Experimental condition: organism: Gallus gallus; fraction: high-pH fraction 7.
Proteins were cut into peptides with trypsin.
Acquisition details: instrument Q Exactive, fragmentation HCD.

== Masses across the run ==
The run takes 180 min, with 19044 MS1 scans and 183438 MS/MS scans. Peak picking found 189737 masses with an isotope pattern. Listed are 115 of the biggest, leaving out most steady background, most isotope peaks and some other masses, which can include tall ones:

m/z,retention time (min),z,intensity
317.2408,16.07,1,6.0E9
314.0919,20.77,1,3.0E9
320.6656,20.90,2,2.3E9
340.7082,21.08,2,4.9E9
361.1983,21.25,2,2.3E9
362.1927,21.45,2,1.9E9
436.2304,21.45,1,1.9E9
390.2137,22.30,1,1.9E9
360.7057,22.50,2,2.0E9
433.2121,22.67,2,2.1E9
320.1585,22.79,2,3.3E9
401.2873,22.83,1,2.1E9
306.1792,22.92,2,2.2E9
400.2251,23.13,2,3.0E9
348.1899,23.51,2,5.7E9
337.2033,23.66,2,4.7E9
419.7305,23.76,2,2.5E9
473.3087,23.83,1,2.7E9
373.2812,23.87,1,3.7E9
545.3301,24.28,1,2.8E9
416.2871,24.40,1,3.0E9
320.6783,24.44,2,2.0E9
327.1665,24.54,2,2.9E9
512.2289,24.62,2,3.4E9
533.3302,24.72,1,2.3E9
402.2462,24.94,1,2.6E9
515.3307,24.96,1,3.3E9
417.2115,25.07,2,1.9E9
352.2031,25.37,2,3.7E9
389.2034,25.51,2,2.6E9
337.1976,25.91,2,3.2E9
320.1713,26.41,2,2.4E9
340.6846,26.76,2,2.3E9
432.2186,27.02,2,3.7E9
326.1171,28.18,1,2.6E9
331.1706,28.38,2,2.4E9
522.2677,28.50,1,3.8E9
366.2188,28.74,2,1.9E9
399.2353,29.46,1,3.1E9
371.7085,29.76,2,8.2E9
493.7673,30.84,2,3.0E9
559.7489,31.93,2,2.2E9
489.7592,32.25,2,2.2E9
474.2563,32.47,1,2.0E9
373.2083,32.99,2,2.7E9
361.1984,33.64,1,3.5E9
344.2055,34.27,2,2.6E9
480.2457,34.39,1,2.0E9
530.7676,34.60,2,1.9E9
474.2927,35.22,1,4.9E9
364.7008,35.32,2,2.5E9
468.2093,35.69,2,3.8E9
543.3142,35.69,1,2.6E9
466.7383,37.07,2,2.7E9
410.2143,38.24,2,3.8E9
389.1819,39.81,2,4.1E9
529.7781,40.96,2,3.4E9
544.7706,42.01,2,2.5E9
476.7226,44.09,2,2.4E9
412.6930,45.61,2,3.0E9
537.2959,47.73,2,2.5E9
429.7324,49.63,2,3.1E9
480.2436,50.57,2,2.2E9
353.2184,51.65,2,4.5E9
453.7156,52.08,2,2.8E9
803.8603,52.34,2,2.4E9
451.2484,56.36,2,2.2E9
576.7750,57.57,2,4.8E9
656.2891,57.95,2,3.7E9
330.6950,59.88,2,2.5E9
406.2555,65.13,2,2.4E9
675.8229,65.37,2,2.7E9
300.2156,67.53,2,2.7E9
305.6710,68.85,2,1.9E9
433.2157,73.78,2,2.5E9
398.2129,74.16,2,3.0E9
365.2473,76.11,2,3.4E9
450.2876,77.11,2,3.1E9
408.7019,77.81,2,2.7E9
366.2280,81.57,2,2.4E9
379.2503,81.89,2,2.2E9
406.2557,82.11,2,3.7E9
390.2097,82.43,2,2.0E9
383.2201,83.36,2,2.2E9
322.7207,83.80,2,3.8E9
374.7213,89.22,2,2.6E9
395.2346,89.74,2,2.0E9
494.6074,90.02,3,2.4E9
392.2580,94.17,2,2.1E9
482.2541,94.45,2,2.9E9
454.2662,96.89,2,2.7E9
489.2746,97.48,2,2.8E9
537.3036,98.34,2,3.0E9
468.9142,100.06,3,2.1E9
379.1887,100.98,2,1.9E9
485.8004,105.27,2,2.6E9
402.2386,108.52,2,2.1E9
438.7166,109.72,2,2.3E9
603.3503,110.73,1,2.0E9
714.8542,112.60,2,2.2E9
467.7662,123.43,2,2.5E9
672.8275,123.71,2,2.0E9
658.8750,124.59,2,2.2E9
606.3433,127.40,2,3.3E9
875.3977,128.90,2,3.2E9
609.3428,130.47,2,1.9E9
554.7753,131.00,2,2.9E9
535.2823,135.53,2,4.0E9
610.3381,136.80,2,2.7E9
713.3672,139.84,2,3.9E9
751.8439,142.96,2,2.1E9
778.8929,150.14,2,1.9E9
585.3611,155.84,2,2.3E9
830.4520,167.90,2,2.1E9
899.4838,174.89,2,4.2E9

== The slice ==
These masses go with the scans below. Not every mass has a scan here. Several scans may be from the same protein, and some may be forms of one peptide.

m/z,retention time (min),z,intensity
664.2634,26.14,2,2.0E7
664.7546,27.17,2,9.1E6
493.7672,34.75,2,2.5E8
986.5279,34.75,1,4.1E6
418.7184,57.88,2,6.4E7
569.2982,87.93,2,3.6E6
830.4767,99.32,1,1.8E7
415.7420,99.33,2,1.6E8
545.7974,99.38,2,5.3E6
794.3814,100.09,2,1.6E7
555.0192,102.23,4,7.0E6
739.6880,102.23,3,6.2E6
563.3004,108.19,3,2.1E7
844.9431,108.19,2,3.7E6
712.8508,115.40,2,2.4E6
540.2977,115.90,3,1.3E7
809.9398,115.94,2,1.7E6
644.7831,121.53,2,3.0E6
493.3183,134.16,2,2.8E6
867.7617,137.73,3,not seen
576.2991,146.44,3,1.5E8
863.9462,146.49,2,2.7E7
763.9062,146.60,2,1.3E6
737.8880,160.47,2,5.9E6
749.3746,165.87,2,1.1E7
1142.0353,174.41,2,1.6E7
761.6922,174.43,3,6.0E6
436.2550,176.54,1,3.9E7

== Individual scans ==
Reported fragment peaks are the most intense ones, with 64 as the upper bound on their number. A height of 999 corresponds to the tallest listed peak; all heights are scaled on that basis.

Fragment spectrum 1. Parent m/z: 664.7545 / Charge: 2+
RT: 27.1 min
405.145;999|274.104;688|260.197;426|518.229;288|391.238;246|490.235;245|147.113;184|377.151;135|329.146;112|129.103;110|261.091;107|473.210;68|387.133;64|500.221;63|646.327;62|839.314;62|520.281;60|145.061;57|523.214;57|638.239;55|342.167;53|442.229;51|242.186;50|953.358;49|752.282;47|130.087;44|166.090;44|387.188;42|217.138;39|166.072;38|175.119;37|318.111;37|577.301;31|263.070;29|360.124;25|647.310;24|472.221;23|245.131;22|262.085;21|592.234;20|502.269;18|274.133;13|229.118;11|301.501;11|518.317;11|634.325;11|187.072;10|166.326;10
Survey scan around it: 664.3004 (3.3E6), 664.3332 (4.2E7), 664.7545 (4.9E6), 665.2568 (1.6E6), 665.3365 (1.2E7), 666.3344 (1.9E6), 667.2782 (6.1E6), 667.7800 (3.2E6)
Peptide candidates:
1) IDM[+15.9949]NSNN[+0.9840]GC[+57.0215]MR (confidence 0.90)
Protein: Bifunctional glutamate/proline--tRNA ligase (EPRS, A0A3Q2TSP8)
What each peak is: y7 (839.314); y4 (523.214); y5 (638.239); y8 (953.358); y6 (752.282); y1 (175.119); b2 (229.118)

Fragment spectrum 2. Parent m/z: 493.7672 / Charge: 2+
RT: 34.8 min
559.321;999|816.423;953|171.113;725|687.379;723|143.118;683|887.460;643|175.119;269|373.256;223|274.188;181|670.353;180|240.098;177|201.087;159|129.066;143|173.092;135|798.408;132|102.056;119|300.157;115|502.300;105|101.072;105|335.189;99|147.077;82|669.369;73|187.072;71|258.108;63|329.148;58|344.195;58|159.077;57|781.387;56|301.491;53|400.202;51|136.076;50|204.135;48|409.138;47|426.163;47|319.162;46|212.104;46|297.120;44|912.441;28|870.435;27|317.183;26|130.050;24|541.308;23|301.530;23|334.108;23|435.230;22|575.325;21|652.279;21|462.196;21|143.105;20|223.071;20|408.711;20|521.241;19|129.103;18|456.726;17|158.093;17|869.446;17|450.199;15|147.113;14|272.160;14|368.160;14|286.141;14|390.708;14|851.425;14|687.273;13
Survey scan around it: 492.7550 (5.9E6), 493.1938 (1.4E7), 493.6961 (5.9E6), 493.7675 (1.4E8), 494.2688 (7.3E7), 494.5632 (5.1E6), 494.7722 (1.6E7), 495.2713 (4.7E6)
Peptide candidates:
1) VAEQGEVVR (confidence 0.99)
Protein: Bifunctional glutamate/proline--tRNA ligase (EPRS, A0A3Q2TSP8)
What each peak is: y5 (559.321); y7 (816.423); b2 (171.113); y6 (687.379); a2 (143.118); y8 (887.460); y1 (175.119); y3 (373.256); y2 (274.188); y6-17 (670.353); int EQ-18 (240.098); int AE (201.087); int AE-28 (173.092); y7-18 (798.408); E immonium (102.056); b3 (300.157); y4 (502.300); Q immonium (101.072); y6-18^2 (335.189); y6-18 (669.369); int GE (187.072); int EQ (258.108); int AEQ (329.148); y6^2 (344.195); int GE-28 (159.077); y7-17^2 (400.202); y8-17 (870.435); y5-18 (541.308); y8-18^2 (435.230); y7^2 (408.711); y1-17 (158.093); y8-18 (869.446); a3 (272.160); int GEV (286.141)

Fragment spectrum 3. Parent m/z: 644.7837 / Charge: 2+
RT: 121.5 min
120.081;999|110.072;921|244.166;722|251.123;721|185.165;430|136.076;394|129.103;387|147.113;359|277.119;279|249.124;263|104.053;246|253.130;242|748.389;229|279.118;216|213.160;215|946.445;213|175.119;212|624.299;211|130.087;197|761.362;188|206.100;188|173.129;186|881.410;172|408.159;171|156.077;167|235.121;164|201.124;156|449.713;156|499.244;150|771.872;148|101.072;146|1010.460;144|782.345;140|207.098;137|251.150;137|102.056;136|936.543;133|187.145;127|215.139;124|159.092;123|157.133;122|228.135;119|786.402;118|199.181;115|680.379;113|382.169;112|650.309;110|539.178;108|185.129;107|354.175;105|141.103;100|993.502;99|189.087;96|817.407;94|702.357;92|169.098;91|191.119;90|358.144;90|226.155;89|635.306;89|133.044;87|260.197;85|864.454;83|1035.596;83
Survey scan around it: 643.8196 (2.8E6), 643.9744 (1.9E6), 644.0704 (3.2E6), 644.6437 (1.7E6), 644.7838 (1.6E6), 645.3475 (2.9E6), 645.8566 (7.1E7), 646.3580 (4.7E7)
Peptide candidates:
1) MFEVM[+15.9949]FEDPK (confidence 0.99)
Protein: Bifunctional glutamate/proline--tRNA ligase (EPRS, A0A3Q2TSP8)
What each peak is: F immonium (120.081); y2 (244.166); a2 (251.123); y1-18 (129.103); y1 (147.113); M immonium (104.053); b2 (279.118); y1-17 (130.087); y7 (881.410); b3 (408.159); y8 (1010.460); y6 (782.345); E immonium (102.056); y7-64 (817.407); y2-18 (226.155); y5 (635.306)

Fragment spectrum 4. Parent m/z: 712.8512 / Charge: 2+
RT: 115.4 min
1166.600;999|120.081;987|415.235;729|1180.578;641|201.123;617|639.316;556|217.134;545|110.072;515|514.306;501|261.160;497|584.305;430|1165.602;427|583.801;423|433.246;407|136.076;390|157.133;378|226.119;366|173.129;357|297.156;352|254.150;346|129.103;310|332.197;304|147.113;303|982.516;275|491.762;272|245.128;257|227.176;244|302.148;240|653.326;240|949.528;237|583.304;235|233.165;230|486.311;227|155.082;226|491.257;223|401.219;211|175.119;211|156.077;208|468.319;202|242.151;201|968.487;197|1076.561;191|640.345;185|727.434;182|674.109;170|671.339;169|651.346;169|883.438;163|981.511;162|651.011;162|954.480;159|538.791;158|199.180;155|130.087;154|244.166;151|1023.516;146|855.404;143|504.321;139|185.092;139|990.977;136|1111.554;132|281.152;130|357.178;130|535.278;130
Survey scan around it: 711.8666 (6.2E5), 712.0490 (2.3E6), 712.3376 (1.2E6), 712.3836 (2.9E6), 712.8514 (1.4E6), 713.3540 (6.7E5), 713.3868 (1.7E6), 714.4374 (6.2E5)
Peptide candidates:
1) FPPEASGYLHIGH (confidence 0.60)
Protein: Bifunctional glutamate/proline--tRNA ligase (EPRS, A0A3Q2TSP8) (or a close relative), if the peptide is right
What each peak is: F immonium (120.081); y11 (1180.578); y12^2 (639.316); a2 (217.134); H immonium (110.072); Y immonium (136.076); b2 (245.128); y1 (156.077); y8 (883.438); y9 (954.480)

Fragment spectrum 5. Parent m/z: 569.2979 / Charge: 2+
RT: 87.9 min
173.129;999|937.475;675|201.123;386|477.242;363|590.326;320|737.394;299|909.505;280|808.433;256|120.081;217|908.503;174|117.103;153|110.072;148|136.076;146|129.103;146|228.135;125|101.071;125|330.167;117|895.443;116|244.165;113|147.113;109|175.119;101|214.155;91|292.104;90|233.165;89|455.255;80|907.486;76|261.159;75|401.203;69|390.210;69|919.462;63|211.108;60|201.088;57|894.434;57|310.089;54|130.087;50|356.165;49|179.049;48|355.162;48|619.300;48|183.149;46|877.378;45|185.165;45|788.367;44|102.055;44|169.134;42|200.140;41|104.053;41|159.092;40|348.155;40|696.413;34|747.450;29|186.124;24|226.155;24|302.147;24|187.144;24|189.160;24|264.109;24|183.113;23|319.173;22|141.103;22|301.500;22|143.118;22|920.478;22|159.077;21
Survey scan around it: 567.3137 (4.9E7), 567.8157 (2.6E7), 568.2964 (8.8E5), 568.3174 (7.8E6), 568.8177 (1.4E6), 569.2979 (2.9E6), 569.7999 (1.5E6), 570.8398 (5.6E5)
Peptide candidates:
1) TVEAFISASGR (confidence 0.99)
Protein: Bifunctional glutamate/proline--tRNA ligase (EPRS, A0A3Q2TSP8)
What each peak is: a2 (173.129); y9 (937.475); b2 (201.123); y5 (477.242); y6 (590.326); y7 (737.394); y8 (808.433); F immonium (120.081); b3 (330.167); y1 (175.119); int FI-28 (233.165); int FI (261.159); b4 (401.203); y4 (390.210); y9-18 (919.462); int EA (201.088); E immonium (102.055); int EAF (348.155); y3-17 (302.147); b2-18 (183.113); y3 (319.173); int SA (159.077)

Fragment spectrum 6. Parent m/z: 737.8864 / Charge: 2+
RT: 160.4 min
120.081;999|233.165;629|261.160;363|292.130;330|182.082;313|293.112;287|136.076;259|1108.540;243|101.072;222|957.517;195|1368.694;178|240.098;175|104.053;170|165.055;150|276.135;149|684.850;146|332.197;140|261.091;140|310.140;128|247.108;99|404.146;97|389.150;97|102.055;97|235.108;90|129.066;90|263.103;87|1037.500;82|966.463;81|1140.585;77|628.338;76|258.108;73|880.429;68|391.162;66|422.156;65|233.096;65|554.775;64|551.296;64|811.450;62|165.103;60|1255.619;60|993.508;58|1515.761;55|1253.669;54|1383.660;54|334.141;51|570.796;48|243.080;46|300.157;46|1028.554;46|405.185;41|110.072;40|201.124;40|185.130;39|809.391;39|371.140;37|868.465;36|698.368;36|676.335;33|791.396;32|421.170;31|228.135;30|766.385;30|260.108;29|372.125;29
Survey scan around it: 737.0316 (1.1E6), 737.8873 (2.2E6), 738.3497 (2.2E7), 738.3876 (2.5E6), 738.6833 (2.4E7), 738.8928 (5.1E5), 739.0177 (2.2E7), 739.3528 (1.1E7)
Peptide candidates:
1) IADFAPEVAWVTR (confidence 0.35)
Protein: Bifunctional glutamate/proline--tRNA ligase (EPRS, A0A3Q2TSP8), if the peptide is right
What each peak is: F immonium (120.081); y8 (957.517); E immonium (102.055); b3 (300.157); y9 (1028.554); b2 (185.130)

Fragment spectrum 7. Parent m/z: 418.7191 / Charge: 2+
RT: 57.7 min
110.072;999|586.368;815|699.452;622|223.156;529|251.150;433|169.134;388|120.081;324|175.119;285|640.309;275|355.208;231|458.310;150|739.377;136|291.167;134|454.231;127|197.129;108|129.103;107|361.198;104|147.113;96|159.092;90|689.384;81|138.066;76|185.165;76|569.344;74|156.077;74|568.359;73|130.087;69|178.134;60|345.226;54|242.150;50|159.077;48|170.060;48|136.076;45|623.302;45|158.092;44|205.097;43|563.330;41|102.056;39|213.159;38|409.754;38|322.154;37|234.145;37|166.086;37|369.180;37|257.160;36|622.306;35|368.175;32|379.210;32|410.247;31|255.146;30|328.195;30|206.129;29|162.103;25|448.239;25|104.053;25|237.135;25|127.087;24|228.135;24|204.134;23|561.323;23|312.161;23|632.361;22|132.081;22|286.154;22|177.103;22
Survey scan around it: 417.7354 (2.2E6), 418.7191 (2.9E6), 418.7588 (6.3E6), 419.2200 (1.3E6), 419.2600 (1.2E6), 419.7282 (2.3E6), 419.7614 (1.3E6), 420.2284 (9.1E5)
Peptide candidates:
1) PVWYGSK (confidence 0.99)
Protein: Bifunctional glutamate/proline--tRNA ligase (EPRS, A0A3Q2TSP8)
What each peak is: a2 (169.134); y5 (640.309); y6 (739.377); y3 (291.167); y4 (454.231); b2 (197.129); y1-18 (129.103); y1 (147.113); W immonium (159.092); y1-17 (130.087); Y immonium (136.076); y2 (234.145)

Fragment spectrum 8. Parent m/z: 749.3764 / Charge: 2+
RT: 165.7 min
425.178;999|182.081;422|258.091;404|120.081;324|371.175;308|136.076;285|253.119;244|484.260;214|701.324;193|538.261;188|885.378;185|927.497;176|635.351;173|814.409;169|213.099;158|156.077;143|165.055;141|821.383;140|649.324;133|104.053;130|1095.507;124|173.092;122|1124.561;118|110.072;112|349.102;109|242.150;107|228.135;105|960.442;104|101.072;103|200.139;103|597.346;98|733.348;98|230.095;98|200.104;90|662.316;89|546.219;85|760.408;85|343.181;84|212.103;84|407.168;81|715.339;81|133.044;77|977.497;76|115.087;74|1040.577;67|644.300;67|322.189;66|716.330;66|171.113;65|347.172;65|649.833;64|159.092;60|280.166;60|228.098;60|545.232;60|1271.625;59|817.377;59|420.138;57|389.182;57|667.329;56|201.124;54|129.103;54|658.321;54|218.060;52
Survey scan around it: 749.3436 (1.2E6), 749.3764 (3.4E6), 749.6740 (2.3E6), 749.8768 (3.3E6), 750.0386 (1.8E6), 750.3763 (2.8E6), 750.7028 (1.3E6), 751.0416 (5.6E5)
Peptide candidates:
1) EAPC[+57.0215]ILIYIPDGH (confidence 0.99)
Protein: Bifunctional glutamate/proline--tRNA ligase (EPRS, A0A3Q2TSP8)
What each peak is: y4 (425.178); int PC[+57.0215]I (371.175); Y immonium (136.076); int PC[+57.0215]IL (484.260); y6 (701.324); y5 (538.261); y8 (927.497); y7 (814.409); y2 (213.099); y1 (156.077); a2 (173.092); H immonium (110.072); int PC[+57.0215]ILI (597.346); int PC[+57.0215]ILIY (760.408); y4-18 (407.168); C(cam) immonium (133.044); y9 (1040.577)

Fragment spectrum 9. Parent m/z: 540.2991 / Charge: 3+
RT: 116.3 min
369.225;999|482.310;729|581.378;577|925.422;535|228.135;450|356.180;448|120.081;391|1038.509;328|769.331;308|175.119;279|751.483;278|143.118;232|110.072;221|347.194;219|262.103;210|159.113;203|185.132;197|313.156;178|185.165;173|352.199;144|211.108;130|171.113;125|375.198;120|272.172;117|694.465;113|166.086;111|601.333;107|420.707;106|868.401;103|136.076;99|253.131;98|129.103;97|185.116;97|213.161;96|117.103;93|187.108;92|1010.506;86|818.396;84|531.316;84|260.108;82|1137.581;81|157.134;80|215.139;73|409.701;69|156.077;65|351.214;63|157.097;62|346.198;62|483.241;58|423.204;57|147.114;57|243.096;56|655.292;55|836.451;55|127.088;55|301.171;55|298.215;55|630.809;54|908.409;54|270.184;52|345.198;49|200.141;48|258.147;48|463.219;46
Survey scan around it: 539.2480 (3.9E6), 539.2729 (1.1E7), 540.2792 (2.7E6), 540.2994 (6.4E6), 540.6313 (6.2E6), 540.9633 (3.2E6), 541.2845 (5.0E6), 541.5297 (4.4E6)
Peptide candidates:
1) TMIHGDNVGLVLPPR (confidence 0.90)
Protein: Bifunctional glutamate/proline--tRNA ligase (EPRS, A0A3Q2TSP8)
What each peak is: y3 (369.225); y4 (482.310); y5 (581.378); b9 (925.422); b10 (1038.509); b7 (769.331); y1 (175.119); y7 (751.483); int GL-28 (143.118); H immonium (110.072); int LV-28 (185.165); y3-17 (352.199); int GL (171.113); y2 (272.172); y6 (694.465); b8 (868.401); int VG-28 (129.103); y3^2 (185.116); int LV (213.161); a10 (1010.506); y10-18^2 (531.316); b11 (1137.581); y3-18 (351.214); int VG (157.097); b4 (483.241); b6 (655.292); int VGL (270.184); b9^2 (463.219)

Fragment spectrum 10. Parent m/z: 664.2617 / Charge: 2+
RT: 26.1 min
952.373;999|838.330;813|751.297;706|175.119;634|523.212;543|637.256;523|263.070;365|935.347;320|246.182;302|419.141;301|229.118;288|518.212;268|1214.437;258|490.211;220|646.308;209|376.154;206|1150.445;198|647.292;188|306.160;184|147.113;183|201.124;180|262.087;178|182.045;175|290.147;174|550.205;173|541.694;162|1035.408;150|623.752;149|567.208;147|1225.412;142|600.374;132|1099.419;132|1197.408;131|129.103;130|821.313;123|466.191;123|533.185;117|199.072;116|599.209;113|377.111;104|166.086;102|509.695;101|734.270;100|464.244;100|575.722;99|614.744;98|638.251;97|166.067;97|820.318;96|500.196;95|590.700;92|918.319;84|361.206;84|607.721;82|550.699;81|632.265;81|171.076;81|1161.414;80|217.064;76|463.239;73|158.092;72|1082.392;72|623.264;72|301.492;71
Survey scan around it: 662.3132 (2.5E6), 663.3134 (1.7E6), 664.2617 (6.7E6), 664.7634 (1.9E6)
Relative to scan 1, this peptide measures about 0.99 Da lighter. Recurring here: that scan's b2, y1 and y4. Shifted by that mass: scan 1's y5 to 637.256, y6 to 751.297, y7 to 838.330, y8 to 952.373.
Peptide candidates:
1) IDM[+15.9949]NSNNGC[+57.0215]MR (confidence 0.99)
Protein: Bifunctional glutamate/proline--tRNA ligase (EPRS, A0A3Q2TSP8)
What each peak is: y8 (952.373); y7 (838.330); y6 (751.297); y1 (175.119); y4 (523.212); y5 (637.256); int DM[+15.9949] (263.070); y8-17 (935.347); b2 (229.118); y9-64^2 (518.212); y10 (1214.437); b3 (376.154); y10-64 (1150.445); y2 (306.160); a2 (201.124); int M[+15.9949]N (262.087); y9^2 (550.205); y9-17^2 (541.694); y9-64 (1035.408); y10-17 (1197.408); y3 (466.191); y10-17^2 (599.209); int DM[+15.9949]N (377.111); y6-17 (734.270); y10-64^2 (575.722); y7-18 (820.318); y10^2 (607.721); parent-64^2 (632.265); y1-17 (158.092); y9-17 (1082.392)

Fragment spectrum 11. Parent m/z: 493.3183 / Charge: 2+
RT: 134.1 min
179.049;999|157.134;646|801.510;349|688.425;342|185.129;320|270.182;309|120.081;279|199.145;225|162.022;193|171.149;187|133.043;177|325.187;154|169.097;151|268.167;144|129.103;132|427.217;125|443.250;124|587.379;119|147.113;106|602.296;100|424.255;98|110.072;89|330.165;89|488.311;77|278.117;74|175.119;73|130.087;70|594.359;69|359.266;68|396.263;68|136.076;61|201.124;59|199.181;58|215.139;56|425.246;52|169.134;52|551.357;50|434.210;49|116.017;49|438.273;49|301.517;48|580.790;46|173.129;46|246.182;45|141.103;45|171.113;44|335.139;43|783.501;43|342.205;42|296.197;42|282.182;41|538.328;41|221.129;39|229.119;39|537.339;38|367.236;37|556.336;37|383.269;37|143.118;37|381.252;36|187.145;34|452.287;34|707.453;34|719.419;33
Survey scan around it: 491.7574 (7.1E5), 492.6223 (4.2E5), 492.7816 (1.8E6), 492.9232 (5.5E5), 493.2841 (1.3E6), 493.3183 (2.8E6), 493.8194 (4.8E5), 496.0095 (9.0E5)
Peptide candidates:
1) ALLTVELVK (confidence 0.99)
Protein: Bifunctional glutamate/proline--tRNA ligase (EPRS, A0A3Q2TSP8)
What each peak is: a2 (157.134); y7 (801.510); y6 (688.425); b2 (185.129); y1-18 (129.103); int LTVE (443.250); y5 (587.379); y1 (147.113); int TVE (330.165); y4 (488.311); y1-17 (130.087); y3 (359.266); y2 (246.182); y7-18 (783.501); int VEL (342.205); b4-18 (381.252)

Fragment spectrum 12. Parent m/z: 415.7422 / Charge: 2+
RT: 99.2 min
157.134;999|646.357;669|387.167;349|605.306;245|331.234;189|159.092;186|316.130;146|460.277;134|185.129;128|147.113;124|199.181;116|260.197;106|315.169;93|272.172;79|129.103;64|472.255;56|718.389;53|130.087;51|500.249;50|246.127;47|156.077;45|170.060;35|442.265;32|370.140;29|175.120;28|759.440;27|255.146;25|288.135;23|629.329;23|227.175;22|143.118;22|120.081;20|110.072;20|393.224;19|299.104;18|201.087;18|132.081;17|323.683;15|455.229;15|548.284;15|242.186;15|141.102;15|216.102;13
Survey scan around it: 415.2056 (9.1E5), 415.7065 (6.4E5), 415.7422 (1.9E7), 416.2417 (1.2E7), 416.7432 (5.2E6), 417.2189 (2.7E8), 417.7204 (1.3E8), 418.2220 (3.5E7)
Peptide candidates:
1) AIWEAIK (confidence 0.99)
Protein: Bifunctional glutamate/proline--tRNA ligase (EPRS, A0A3Q2TSP8)
What each peak is: a2 (157.134); y5 (646.357); int WEA (387.167); y3 (331.234); W immonium (159.092); int WE (316.130); y4 (460.277); b2 (185.129); y1 (147.113); y2 (260.197); y5-17^2 (315.169); y1-18 (129.103); a4 (472.255); y1-17 (130.087); b4 (500.249); y4-18 (442.265); y6 (759.440); int WE-28 (288.135); y5-17 (629.329); int EA (201.087); y5^2 (323.683); y2-18 (242.186)

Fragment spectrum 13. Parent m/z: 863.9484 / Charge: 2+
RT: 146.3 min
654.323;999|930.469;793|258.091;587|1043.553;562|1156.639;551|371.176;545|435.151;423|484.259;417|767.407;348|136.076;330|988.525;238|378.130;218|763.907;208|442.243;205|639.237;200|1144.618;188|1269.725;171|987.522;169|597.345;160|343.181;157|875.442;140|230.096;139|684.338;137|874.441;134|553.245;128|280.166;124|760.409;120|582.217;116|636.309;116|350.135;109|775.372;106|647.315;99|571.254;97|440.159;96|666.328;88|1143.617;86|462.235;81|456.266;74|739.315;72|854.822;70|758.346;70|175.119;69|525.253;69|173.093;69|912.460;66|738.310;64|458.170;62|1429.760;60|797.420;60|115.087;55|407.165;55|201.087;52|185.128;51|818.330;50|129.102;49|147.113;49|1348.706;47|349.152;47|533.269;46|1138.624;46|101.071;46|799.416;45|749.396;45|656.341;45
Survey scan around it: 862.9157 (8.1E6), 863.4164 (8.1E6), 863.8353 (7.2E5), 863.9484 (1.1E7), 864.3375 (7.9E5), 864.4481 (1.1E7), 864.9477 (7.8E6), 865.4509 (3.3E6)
Relative to scan 8, the neutral mass is about 229.14 Da heavier. Shifted by that mass: scan 8's y2 to 442.243 (y4 here), y4 to 654.323 (y6 here), y5 to 767.407 (y7 here), y6 to 930.469 (y8 here), y7 to 1043.553 (y9 here).
Peptide candidates:
1) EAPC[+57.0215]ILIYIPDGHTK (confidence 0.99)
Protein: Bifunctional glutamate/proline--tRNA ligase (EPRS, A0A3Q2TSP8)
What each peak is: y6 (654.323); y8 (930.469); int PC[+57.0215] (258.091); y9 (1043.553); y10 (1156.639); int PC[+57.0215]I (371.176); int PC[+57.0215]IL (484.259); y7 (767.407); Y immonium (136.076); y13^2 (763.907); y4 (442.243); y11 (1269.725); int PC[+57.0215]ILI (597.345); int PC[+57.0215]-28 (230.096); b6 (684.338); b5-18 (553.245); int PC[+57.0215]ILIY (760.409); y6-18 (636.309); b5 (571.254); b4-18 (440.159); b6-18 (666.328); a2 (173.093); y8-18 (912.460); b4 (458.170); y12 (1429.760); b7 (797.420); int PDGH (407.165); b2 (201.087); y1-18 (129.102); y1 (147.113); y10-18 (1138.624); y14^2 (799.416); y7-18 (749.396); a6 (656.341)

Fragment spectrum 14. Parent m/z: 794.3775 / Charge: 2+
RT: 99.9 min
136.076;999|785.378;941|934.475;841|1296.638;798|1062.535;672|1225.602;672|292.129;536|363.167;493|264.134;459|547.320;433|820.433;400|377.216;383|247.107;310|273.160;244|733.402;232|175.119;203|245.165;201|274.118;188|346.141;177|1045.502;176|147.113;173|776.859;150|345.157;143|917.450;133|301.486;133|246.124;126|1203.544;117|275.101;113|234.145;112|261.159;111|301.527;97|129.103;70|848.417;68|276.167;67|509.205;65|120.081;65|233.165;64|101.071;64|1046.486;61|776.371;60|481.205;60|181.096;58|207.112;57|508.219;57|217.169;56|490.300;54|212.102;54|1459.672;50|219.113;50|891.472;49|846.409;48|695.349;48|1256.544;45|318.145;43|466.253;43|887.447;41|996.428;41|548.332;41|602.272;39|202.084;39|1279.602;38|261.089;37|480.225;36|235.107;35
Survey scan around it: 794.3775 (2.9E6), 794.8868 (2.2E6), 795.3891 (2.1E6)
Peptide candidates:
1) QYAYQNSWGITTR (confidence 0.99)
Protein: Bifunctional glutamate/proline--tRNA ligase (EPRS, A0A3Q2TSP8)
What each peak is: Y immonium (136.076); parent-18^2 (785.378); y8 (934.475); y11 (1296.638); y9 (1062.535); y10 (1225.602); b2 (292.129); b3 (363.167); a2 (264.134); y5 (547.320); y7 (820.433); y3 (377.216); y6 (733.402); y1 (175.119); b2-18 (274.118); b3-17 (346.141); y9-17 (1045.502); b3-18 (345.157); y8-17 (917.450); b2-17 (275.101); y2 (276.167); b4-17 (509.205); a1 (101.071); int YA-28 (207.112); b4-18 (508.219); y4 (490.300); int NS (202.084); y11-17 (1279.602); int YA (235.107)

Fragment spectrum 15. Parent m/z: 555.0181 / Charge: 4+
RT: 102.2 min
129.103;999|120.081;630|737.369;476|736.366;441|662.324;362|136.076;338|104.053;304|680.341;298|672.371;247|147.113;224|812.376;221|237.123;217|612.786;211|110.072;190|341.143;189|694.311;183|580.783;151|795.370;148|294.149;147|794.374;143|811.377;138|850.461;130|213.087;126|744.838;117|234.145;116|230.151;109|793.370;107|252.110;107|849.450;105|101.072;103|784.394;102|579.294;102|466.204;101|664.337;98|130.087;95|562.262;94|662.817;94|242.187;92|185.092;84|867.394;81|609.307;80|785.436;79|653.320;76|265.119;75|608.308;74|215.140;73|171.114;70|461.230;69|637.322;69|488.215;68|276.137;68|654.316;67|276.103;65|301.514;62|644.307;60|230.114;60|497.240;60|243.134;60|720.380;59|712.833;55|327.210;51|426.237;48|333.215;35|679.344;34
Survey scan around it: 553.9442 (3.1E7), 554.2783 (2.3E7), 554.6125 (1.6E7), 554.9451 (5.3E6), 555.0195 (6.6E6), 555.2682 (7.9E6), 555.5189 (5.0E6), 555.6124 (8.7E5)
Peptide candidates:
1) IKPDQFTYTSDHFETIM[+15.9949]K (confidence 0.99)
Protein: Bifunctional glutamate/proline--tRNA ligase (EPRS, A0A3Q2TSP8)
What each peak is: y1-18 (129.103); F immonium (120.081); Y immonium (136.076); M immonium (104.053); y1 (147.113); y10^2 (612.786); H immonium (110.072); y11^2 (694.311); y10-64^2 (580.783); y2 (294.149); y12^2 (744.838); y2-64 (230.151); Q immonium (101.072); y6 (784.394); y1-17 (130.087); y9^2 (562.262); b2 (242.187); y7^2 (461.230); y5 (637.322); int PDQF (488.215); y2-18 (276.137)

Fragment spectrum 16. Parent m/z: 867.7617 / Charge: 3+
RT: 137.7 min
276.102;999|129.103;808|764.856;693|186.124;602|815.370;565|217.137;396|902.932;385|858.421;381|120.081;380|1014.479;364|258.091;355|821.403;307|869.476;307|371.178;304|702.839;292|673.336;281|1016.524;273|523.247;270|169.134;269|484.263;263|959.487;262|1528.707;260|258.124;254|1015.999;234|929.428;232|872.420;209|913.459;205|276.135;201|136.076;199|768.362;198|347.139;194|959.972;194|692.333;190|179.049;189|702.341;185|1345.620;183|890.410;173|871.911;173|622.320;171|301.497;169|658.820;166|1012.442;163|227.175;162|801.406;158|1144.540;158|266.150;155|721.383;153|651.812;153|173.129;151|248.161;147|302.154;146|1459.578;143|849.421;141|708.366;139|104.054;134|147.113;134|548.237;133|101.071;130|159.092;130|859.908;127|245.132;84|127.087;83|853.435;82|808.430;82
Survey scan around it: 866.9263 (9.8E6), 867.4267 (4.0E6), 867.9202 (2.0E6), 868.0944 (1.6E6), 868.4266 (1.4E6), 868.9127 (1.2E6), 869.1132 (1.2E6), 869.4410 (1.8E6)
Peptide candidates:
1) EAPC[+57.0215]ILIYIPDGHTK[+57.0215]EMPTSGSK (confidence 0.20)
2) EAPC[+57.0215]ILIYIPDGH[+57.0215]TKEMPTSGSK (confidence 0.10)
Positional isomers that this scan does not fully resolve.
Protein: Bifunctional glutamate/proline--tRNA ligase (EPRS, A0A3Q2TSP8), if the peptide is right
What each peak is for the leading candidate: y1-18 (129.103); y14^2 (764.856); y16^2 (902.932); y15^2 (821.403); y17^2 (959.487); y14 (1528.707); y18^2 (1015.999); Y immonium (136.076); y12^2 (658.820); M immonium (104.054); y1 (147.113)

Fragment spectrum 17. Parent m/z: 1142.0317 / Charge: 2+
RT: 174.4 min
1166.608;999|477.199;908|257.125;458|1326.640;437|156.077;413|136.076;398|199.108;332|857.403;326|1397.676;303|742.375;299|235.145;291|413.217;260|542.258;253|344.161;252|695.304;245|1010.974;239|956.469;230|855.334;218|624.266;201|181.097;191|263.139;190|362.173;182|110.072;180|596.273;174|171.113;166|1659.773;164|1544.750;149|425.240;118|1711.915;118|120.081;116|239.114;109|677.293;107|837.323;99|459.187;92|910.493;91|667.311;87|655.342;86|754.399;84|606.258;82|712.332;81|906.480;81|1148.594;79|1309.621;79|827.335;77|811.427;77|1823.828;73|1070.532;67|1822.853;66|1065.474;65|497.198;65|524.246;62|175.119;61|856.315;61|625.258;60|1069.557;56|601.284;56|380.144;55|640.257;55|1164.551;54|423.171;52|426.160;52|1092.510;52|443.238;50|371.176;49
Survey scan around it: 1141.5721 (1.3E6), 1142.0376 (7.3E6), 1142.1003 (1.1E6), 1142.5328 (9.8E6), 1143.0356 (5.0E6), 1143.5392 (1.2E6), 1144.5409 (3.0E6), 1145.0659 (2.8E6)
Peptide candidates:
1) VYPTYDFAC[+57.0215]PIVDSIEGVTH (confidence 0.99)
Protein: Bifunctional glutamate/proline--tRNA ligase (EPRS, A0A3Q2TSP8)
What each peak is: y11 (1166.608); int PTYD (477.199); y2 (257.125); y12 (1326.640); y1 (156.077); Y immonium (136.076); int PT (199.108); y8 (857.403); y13 (1397.676); y7 (742.375); a2 (235.145); y4 (413.217); y5 (542.258); int YPT-18 (344.161); int PTYDFA (695.304); y18^2 (1010.974); y9 (956.469); int PTYDF (624.266); int PT-18 (181.097); b2 (263.139); int YPT (362.173); H immonium (110.072); int PT-28 (171.113); y15 (1659.773); y14 (1544.750); int PIVD (425.240); F immonium (120.081); y2-18 (239.114); y6 (655.342); y11-18 (1148.594); y5-18 (524.246); y10 (1069.557); int TYD (380.144); y19^2 (1092.510); int C[+57.0215]PI (371.176)

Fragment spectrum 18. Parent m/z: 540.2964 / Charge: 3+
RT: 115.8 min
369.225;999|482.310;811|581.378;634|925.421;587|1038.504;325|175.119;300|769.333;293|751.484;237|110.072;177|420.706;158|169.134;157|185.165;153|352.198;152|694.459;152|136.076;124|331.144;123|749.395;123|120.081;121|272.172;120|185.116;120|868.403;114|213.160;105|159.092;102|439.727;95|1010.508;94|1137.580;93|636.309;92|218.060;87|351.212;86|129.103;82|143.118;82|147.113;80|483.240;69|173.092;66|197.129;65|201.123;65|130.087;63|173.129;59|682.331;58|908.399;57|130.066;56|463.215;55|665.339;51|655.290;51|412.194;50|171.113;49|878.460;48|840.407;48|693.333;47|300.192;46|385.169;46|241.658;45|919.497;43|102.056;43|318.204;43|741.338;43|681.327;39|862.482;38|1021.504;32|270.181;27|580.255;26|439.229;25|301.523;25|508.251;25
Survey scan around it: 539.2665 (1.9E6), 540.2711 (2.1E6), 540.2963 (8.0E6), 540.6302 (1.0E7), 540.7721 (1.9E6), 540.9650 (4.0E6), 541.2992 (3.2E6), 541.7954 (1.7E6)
Same precursor as scan 9. Recurring here: scan 9's y1, y2, y3, y3^2, y4, y5, y6 and y7.
Peptide candidates:
1) TMIHGDNVGLVLPPR (confidence 0.99)
Protein: Bifunctional glutamate/proline--tRNA ligase (EPRS, A0A3Q2TSP8)
What each peak is: y3 (369.225); y4 (482.310); y5 (581.378); b9 (925.421); b10 (1038.504); y1 (175.119); b7 (769.333); y7 (751.484); H immonium (110.072); int LV-28 (185.165); y3-17 (352.198); y6 (694.459); y2 (272.172); y3^2 (185.116); b8 (868.403); int LV (213.160); a10 (1010.508); b11 (1137.580); y3-18 (351.212); int GL-28 (143.118); b4 (483.240); b9-17 (908.399); b9^2 (463.215); b6 (655.290); int GL (171.113); a8 (840.407); b7^2 (385.169); y4^2 (241.658); a7 (741.338); int VGL (270.181)

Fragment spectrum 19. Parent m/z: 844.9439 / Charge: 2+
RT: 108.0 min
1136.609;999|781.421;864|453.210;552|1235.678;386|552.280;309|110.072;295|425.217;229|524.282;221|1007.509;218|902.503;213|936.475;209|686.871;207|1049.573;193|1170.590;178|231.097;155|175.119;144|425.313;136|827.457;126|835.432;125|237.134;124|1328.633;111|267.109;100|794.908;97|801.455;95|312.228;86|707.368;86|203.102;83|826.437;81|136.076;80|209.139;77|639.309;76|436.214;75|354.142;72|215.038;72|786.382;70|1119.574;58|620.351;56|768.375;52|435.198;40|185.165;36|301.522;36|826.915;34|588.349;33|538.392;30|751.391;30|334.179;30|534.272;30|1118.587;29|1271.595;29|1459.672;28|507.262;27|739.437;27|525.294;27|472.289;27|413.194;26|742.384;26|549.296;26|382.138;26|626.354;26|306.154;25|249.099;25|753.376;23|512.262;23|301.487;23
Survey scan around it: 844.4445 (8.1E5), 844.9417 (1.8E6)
Peptide candidates:
1) VSEHVSFTNVNSIVR with an M+1 precursor (confidence 0.99)
Protein: Bifunctional glutamate/proline--tRNA ligase (EPRS, A0A3Q2TSP8)
What each peak is: y10 (1136.609); b4 (453.210); y11 (1235.678); b5 (552.280); H immonium (110.072); a4 (425.217); a5 (524.282); y8 (902.503); y12^2 (686.871); y9 (1049.573); y1 (175.119); parent-18^2 (835.432); int HV (237.134); int EH (267.109); y14^2 (794.908); y7 (801.455); int HV-28 (209.139); b6 (639.309); int SEH (354.142); b7 (786.382); y10-17 (1119.574); b7-18 (768.375); b4-18 (435.198); y5 (588.349); y13^2 (751.391); int VSF (334.179); b5-18 (534.272); y10-18 (1118.587); y9^2 (525.294); y13-18^2 (742.384); int EH-18 (249.099)

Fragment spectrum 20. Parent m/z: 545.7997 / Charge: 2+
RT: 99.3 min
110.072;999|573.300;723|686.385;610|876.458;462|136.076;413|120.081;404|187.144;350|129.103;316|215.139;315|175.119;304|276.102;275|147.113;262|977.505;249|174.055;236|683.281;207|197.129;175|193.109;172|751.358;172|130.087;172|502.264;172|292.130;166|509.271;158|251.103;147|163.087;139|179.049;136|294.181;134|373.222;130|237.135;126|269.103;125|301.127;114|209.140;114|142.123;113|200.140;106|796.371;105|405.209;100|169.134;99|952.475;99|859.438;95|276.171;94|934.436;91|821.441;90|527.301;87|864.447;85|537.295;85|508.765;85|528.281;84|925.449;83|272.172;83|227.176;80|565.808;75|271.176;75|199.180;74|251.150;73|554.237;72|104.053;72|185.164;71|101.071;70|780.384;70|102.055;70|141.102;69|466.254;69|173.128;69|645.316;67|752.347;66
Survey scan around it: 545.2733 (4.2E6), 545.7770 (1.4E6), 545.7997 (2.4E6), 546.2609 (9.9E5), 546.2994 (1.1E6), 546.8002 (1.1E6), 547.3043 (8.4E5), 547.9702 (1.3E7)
Peptide candidates:
1) ITW[+3.9949]LAETPR (confidence 0.90)
Protein: Bifunctional glutamate/proline--tRNA ligase (EPRS, A0A3Q2TSP8)
What each peak is: y5 (573.300); y6 (686.385); y7 (876.458); a2 (187.144); b2 (215.139); y1 (175.119); y8 (977.505); b2-18 (197.129); y4 (502.264); y3 (373.222); b3 (405.209); y7-17 (859.438); y2 (272.172); E immonium (102.055)

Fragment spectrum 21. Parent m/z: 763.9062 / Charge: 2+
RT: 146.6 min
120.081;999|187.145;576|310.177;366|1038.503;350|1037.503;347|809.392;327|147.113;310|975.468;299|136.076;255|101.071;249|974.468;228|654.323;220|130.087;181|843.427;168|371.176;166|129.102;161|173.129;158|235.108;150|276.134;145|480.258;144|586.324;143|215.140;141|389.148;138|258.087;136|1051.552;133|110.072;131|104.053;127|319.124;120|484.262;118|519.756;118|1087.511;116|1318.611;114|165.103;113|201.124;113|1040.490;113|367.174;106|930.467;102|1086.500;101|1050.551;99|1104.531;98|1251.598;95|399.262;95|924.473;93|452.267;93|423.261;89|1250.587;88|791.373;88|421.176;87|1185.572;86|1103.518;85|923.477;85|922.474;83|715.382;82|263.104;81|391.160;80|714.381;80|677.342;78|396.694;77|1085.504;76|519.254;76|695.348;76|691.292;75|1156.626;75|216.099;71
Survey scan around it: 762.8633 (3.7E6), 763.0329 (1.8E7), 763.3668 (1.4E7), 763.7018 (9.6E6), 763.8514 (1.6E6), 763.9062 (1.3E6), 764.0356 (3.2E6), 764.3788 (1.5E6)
Relative to scan 13, this peptide measures about 200.08 Da lighter. Recurring here: scan 13's y1, y6, y8 and y10. Moved by the same mass: that scan's b4 to 258.087 (b2 here), b5 to 371.176 (b3 here), b6 to 484.262 (b4 here).
Peptide candidates:
1) PC[+57.0215]ILIYIPDGHTK (confidence 0.98)
Protein: Bifunctional glutamate/proline--tRNA ligase (EPRS, A0A3Q2TSP8)
What each peak is: y1 (147.113); Y immonium (136.076); y6 (654.323); y1-17 (130.087); b3 (371.176); y1-18 (129.102); b2 (258.087); H immonium (110.072); b4 (484.262); y8 (930.467); y12^2 (715.382); y10 (1156.626)

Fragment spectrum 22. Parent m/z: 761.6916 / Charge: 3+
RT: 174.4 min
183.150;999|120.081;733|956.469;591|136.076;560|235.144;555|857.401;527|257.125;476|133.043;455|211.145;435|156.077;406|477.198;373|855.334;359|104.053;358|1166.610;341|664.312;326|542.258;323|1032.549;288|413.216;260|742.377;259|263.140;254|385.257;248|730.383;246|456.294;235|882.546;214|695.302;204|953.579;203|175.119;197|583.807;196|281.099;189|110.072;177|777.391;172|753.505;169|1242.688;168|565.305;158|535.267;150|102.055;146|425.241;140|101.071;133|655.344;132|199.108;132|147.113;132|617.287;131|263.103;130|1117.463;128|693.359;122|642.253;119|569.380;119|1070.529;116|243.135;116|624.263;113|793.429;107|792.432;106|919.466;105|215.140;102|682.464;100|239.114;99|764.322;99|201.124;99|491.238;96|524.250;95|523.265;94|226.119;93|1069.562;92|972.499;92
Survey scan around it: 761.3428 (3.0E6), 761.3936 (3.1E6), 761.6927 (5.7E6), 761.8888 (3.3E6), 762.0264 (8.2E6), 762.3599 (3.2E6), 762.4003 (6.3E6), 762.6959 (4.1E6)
The same neutral mass as scan 17, in a different charge state and at about the same time. The peaks in common include scan 17's y4, y5, y6, y7, y8, y9, y10 and y11.
Peptide candidates:
1) VYPTYDFAC[+57.0215]PIVDSIEGVTH (confidence 0.99)
Protein: Bifunctional glutamate/proline--tRNA ligase (EPRS, A0A3Q2TSP8)
What each peak is: int PI-28 (183.150); F immonium (120.081); y9 (956.469); Y immonium (136.076); a2 (235.144); y8 (857.401); y2 (257.125); C(cam) immonium (133.043); int PI (211.145); y1 (156.077); int PTYD (477.198); y11 (1166.610); y5 (542.258); y4 (413.216); y7 (742.377); b2 (263.140); int PTYDFA (695.302); y11^2 (583.807); H immonium (110.072); E immonium (102.055); int PIVD (425.241); y6 (655.344); int PT (199.108); int DF (263.103); b9 (1117.463); int IE (243.135); int PTYDF (624.263); int IE-28 (215.140); y2-18 (239.114); int SI (201.124); y5-18 (524.250); y10 (1069.562)

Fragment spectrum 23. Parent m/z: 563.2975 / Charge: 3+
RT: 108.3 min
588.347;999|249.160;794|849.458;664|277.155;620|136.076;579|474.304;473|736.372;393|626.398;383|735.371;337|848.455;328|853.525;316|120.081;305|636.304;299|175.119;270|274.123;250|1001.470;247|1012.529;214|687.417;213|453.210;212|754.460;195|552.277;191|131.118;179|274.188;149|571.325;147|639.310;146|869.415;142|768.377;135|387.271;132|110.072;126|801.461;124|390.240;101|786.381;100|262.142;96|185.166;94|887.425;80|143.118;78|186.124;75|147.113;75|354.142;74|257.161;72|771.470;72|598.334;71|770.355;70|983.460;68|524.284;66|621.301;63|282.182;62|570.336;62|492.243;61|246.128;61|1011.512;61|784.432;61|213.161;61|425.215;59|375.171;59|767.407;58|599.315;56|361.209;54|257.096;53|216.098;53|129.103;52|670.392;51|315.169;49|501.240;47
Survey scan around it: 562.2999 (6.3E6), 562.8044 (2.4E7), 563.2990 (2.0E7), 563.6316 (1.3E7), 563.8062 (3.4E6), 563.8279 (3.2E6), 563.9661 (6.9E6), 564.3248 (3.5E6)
Peptide candidates:
1) VSEHVSFTNVNSIVR (confidence 0.99)
Protein: Bifunctional glutamate/proline--tRNA ligase (EPRS, A0A3Q2TSP8)
What each peak is: y5 (588.347); y4 (474.304); F immonium (120.081); y1 (175.119); b9 (1001.470); y6 (687.417); b4 (453.210); b5 (552.277); y2 (274.188); y5-17 (571.325); b6 (639.310); b8-18 (869.415); b7-18 (768.377); y3 (387.271); H immonium (110.072); y7 (801.461); b7 (786.381); b8 (887.425); int SEH (354.142); y2-17 (257.161); b9-18 (983.460); a5 (524.284); b6-18 (621.301); y5-18 (570.336); y7-17 (784.432); a4 (425.215); y6-17 (670.392); int TNV (315.169); b9^2 (501.240)
Likely co-fragmented peptide: IYIVGSMVDK (2+), giving y1 (147.113); y2 (262.142); b2 (277.155); y3 (361.209); b3 (390.240); y6 (636.304); y7 (735.371); y8 (848.455)

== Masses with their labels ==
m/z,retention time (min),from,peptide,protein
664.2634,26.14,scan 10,IDM[+15.9949]NSNNGC[+57.0215]MR,EPRS
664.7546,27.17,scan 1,IDM[+15.9949]NSNN[+0.9840]GC[+57.0215]MR,EPRS
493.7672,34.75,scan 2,VAEQGEVVR,EPRS
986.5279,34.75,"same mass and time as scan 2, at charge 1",VAEQGEVVR,EPRS
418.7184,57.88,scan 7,PVWYGSK,EPRS
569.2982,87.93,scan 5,TVEAFISASGR,EPRS
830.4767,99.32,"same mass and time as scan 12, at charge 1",AIWEAIK,EPRS
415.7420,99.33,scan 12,AIWEAIK,EPRS
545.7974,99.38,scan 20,ITW[+3.9949]LAETPR,EPRS
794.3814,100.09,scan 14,QYAYQNSWGITTR,EPRS
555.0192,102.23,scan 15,IKPDQFTYTSDHFETIM[+15.9949]K,EPRS
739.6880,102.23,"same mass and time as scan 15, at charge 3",IKPDQFTYTSDHFETIM[+15.9949]K,EPRS
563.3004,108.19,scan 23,VSEHVSFTNVNSIVR,EPRS
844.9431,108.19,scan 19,VSEHVSFTNVNSIVR with an M+1 precursor,EPRS
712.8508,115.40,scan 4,FPPEASGYLHIGH (uncertain),"EPRS (or a close relative), if the peptide is right"
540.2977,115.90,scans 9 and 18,TMIHGDNVGLVLPPR,EPRS
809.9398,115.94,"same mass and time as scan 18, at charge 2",TMIHGDNVGLVLPPR,EPRS
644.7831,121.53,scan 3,MFEVM[+15.9949]FEDPK,EPRS
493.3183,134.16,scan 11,ALLTVELVK,EPRS
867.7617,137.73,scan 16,EAPC[+57.0215]ILIYIPDGHTK[+57.0215]EMPTSGSK (only a guess),"EPRS, if the peptide is right"
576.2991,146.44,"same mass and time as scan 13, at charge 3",EAPC[+57.0215]ILIYIPDGHTK,EPRS
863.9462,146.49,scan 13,EAPC[+57.0215]ILIYIPDGHTK,EPRS
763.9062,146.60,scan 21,PC[+57.0215]ILIYIPDGHTK,EPRS
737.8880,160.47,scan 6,IADFAPEVAWVTR (only a guess),"EPRS, if the peptide is right"
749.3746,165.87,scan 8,EAPC[+57.0215]ILIYIPDGH,EPRS
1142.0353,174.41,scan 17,VYPTYDFAC[+57.0215]PIVDSIEGVTH,EPRS
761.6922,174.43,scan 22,VYPTYDFAC[+57.0215]PIVDSIEGVTH,EPRS
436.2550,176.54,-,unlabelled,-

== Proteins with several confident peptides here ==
- Scans 1, 2, 3, 5, 7, 8, 9, 10, 11, 12, 13, 14, 15, 17, 18, 19, 20, 21, 22 and 23: 16 peptides of Bifunctional glutamate/proline--tRNA ligase (EPRS, A0A3Q2TSP8). These scans cover residues 17-25, 42-56, 261-278, 342-352, 373-392, 550-556, 614-622, 701-715, 843-851, 1232-1238, 1401-1411, 1428-1437, 1443-1455 and 1461-1475 of its 1689 residues. Scans 4, 6 and 16 may belong here too.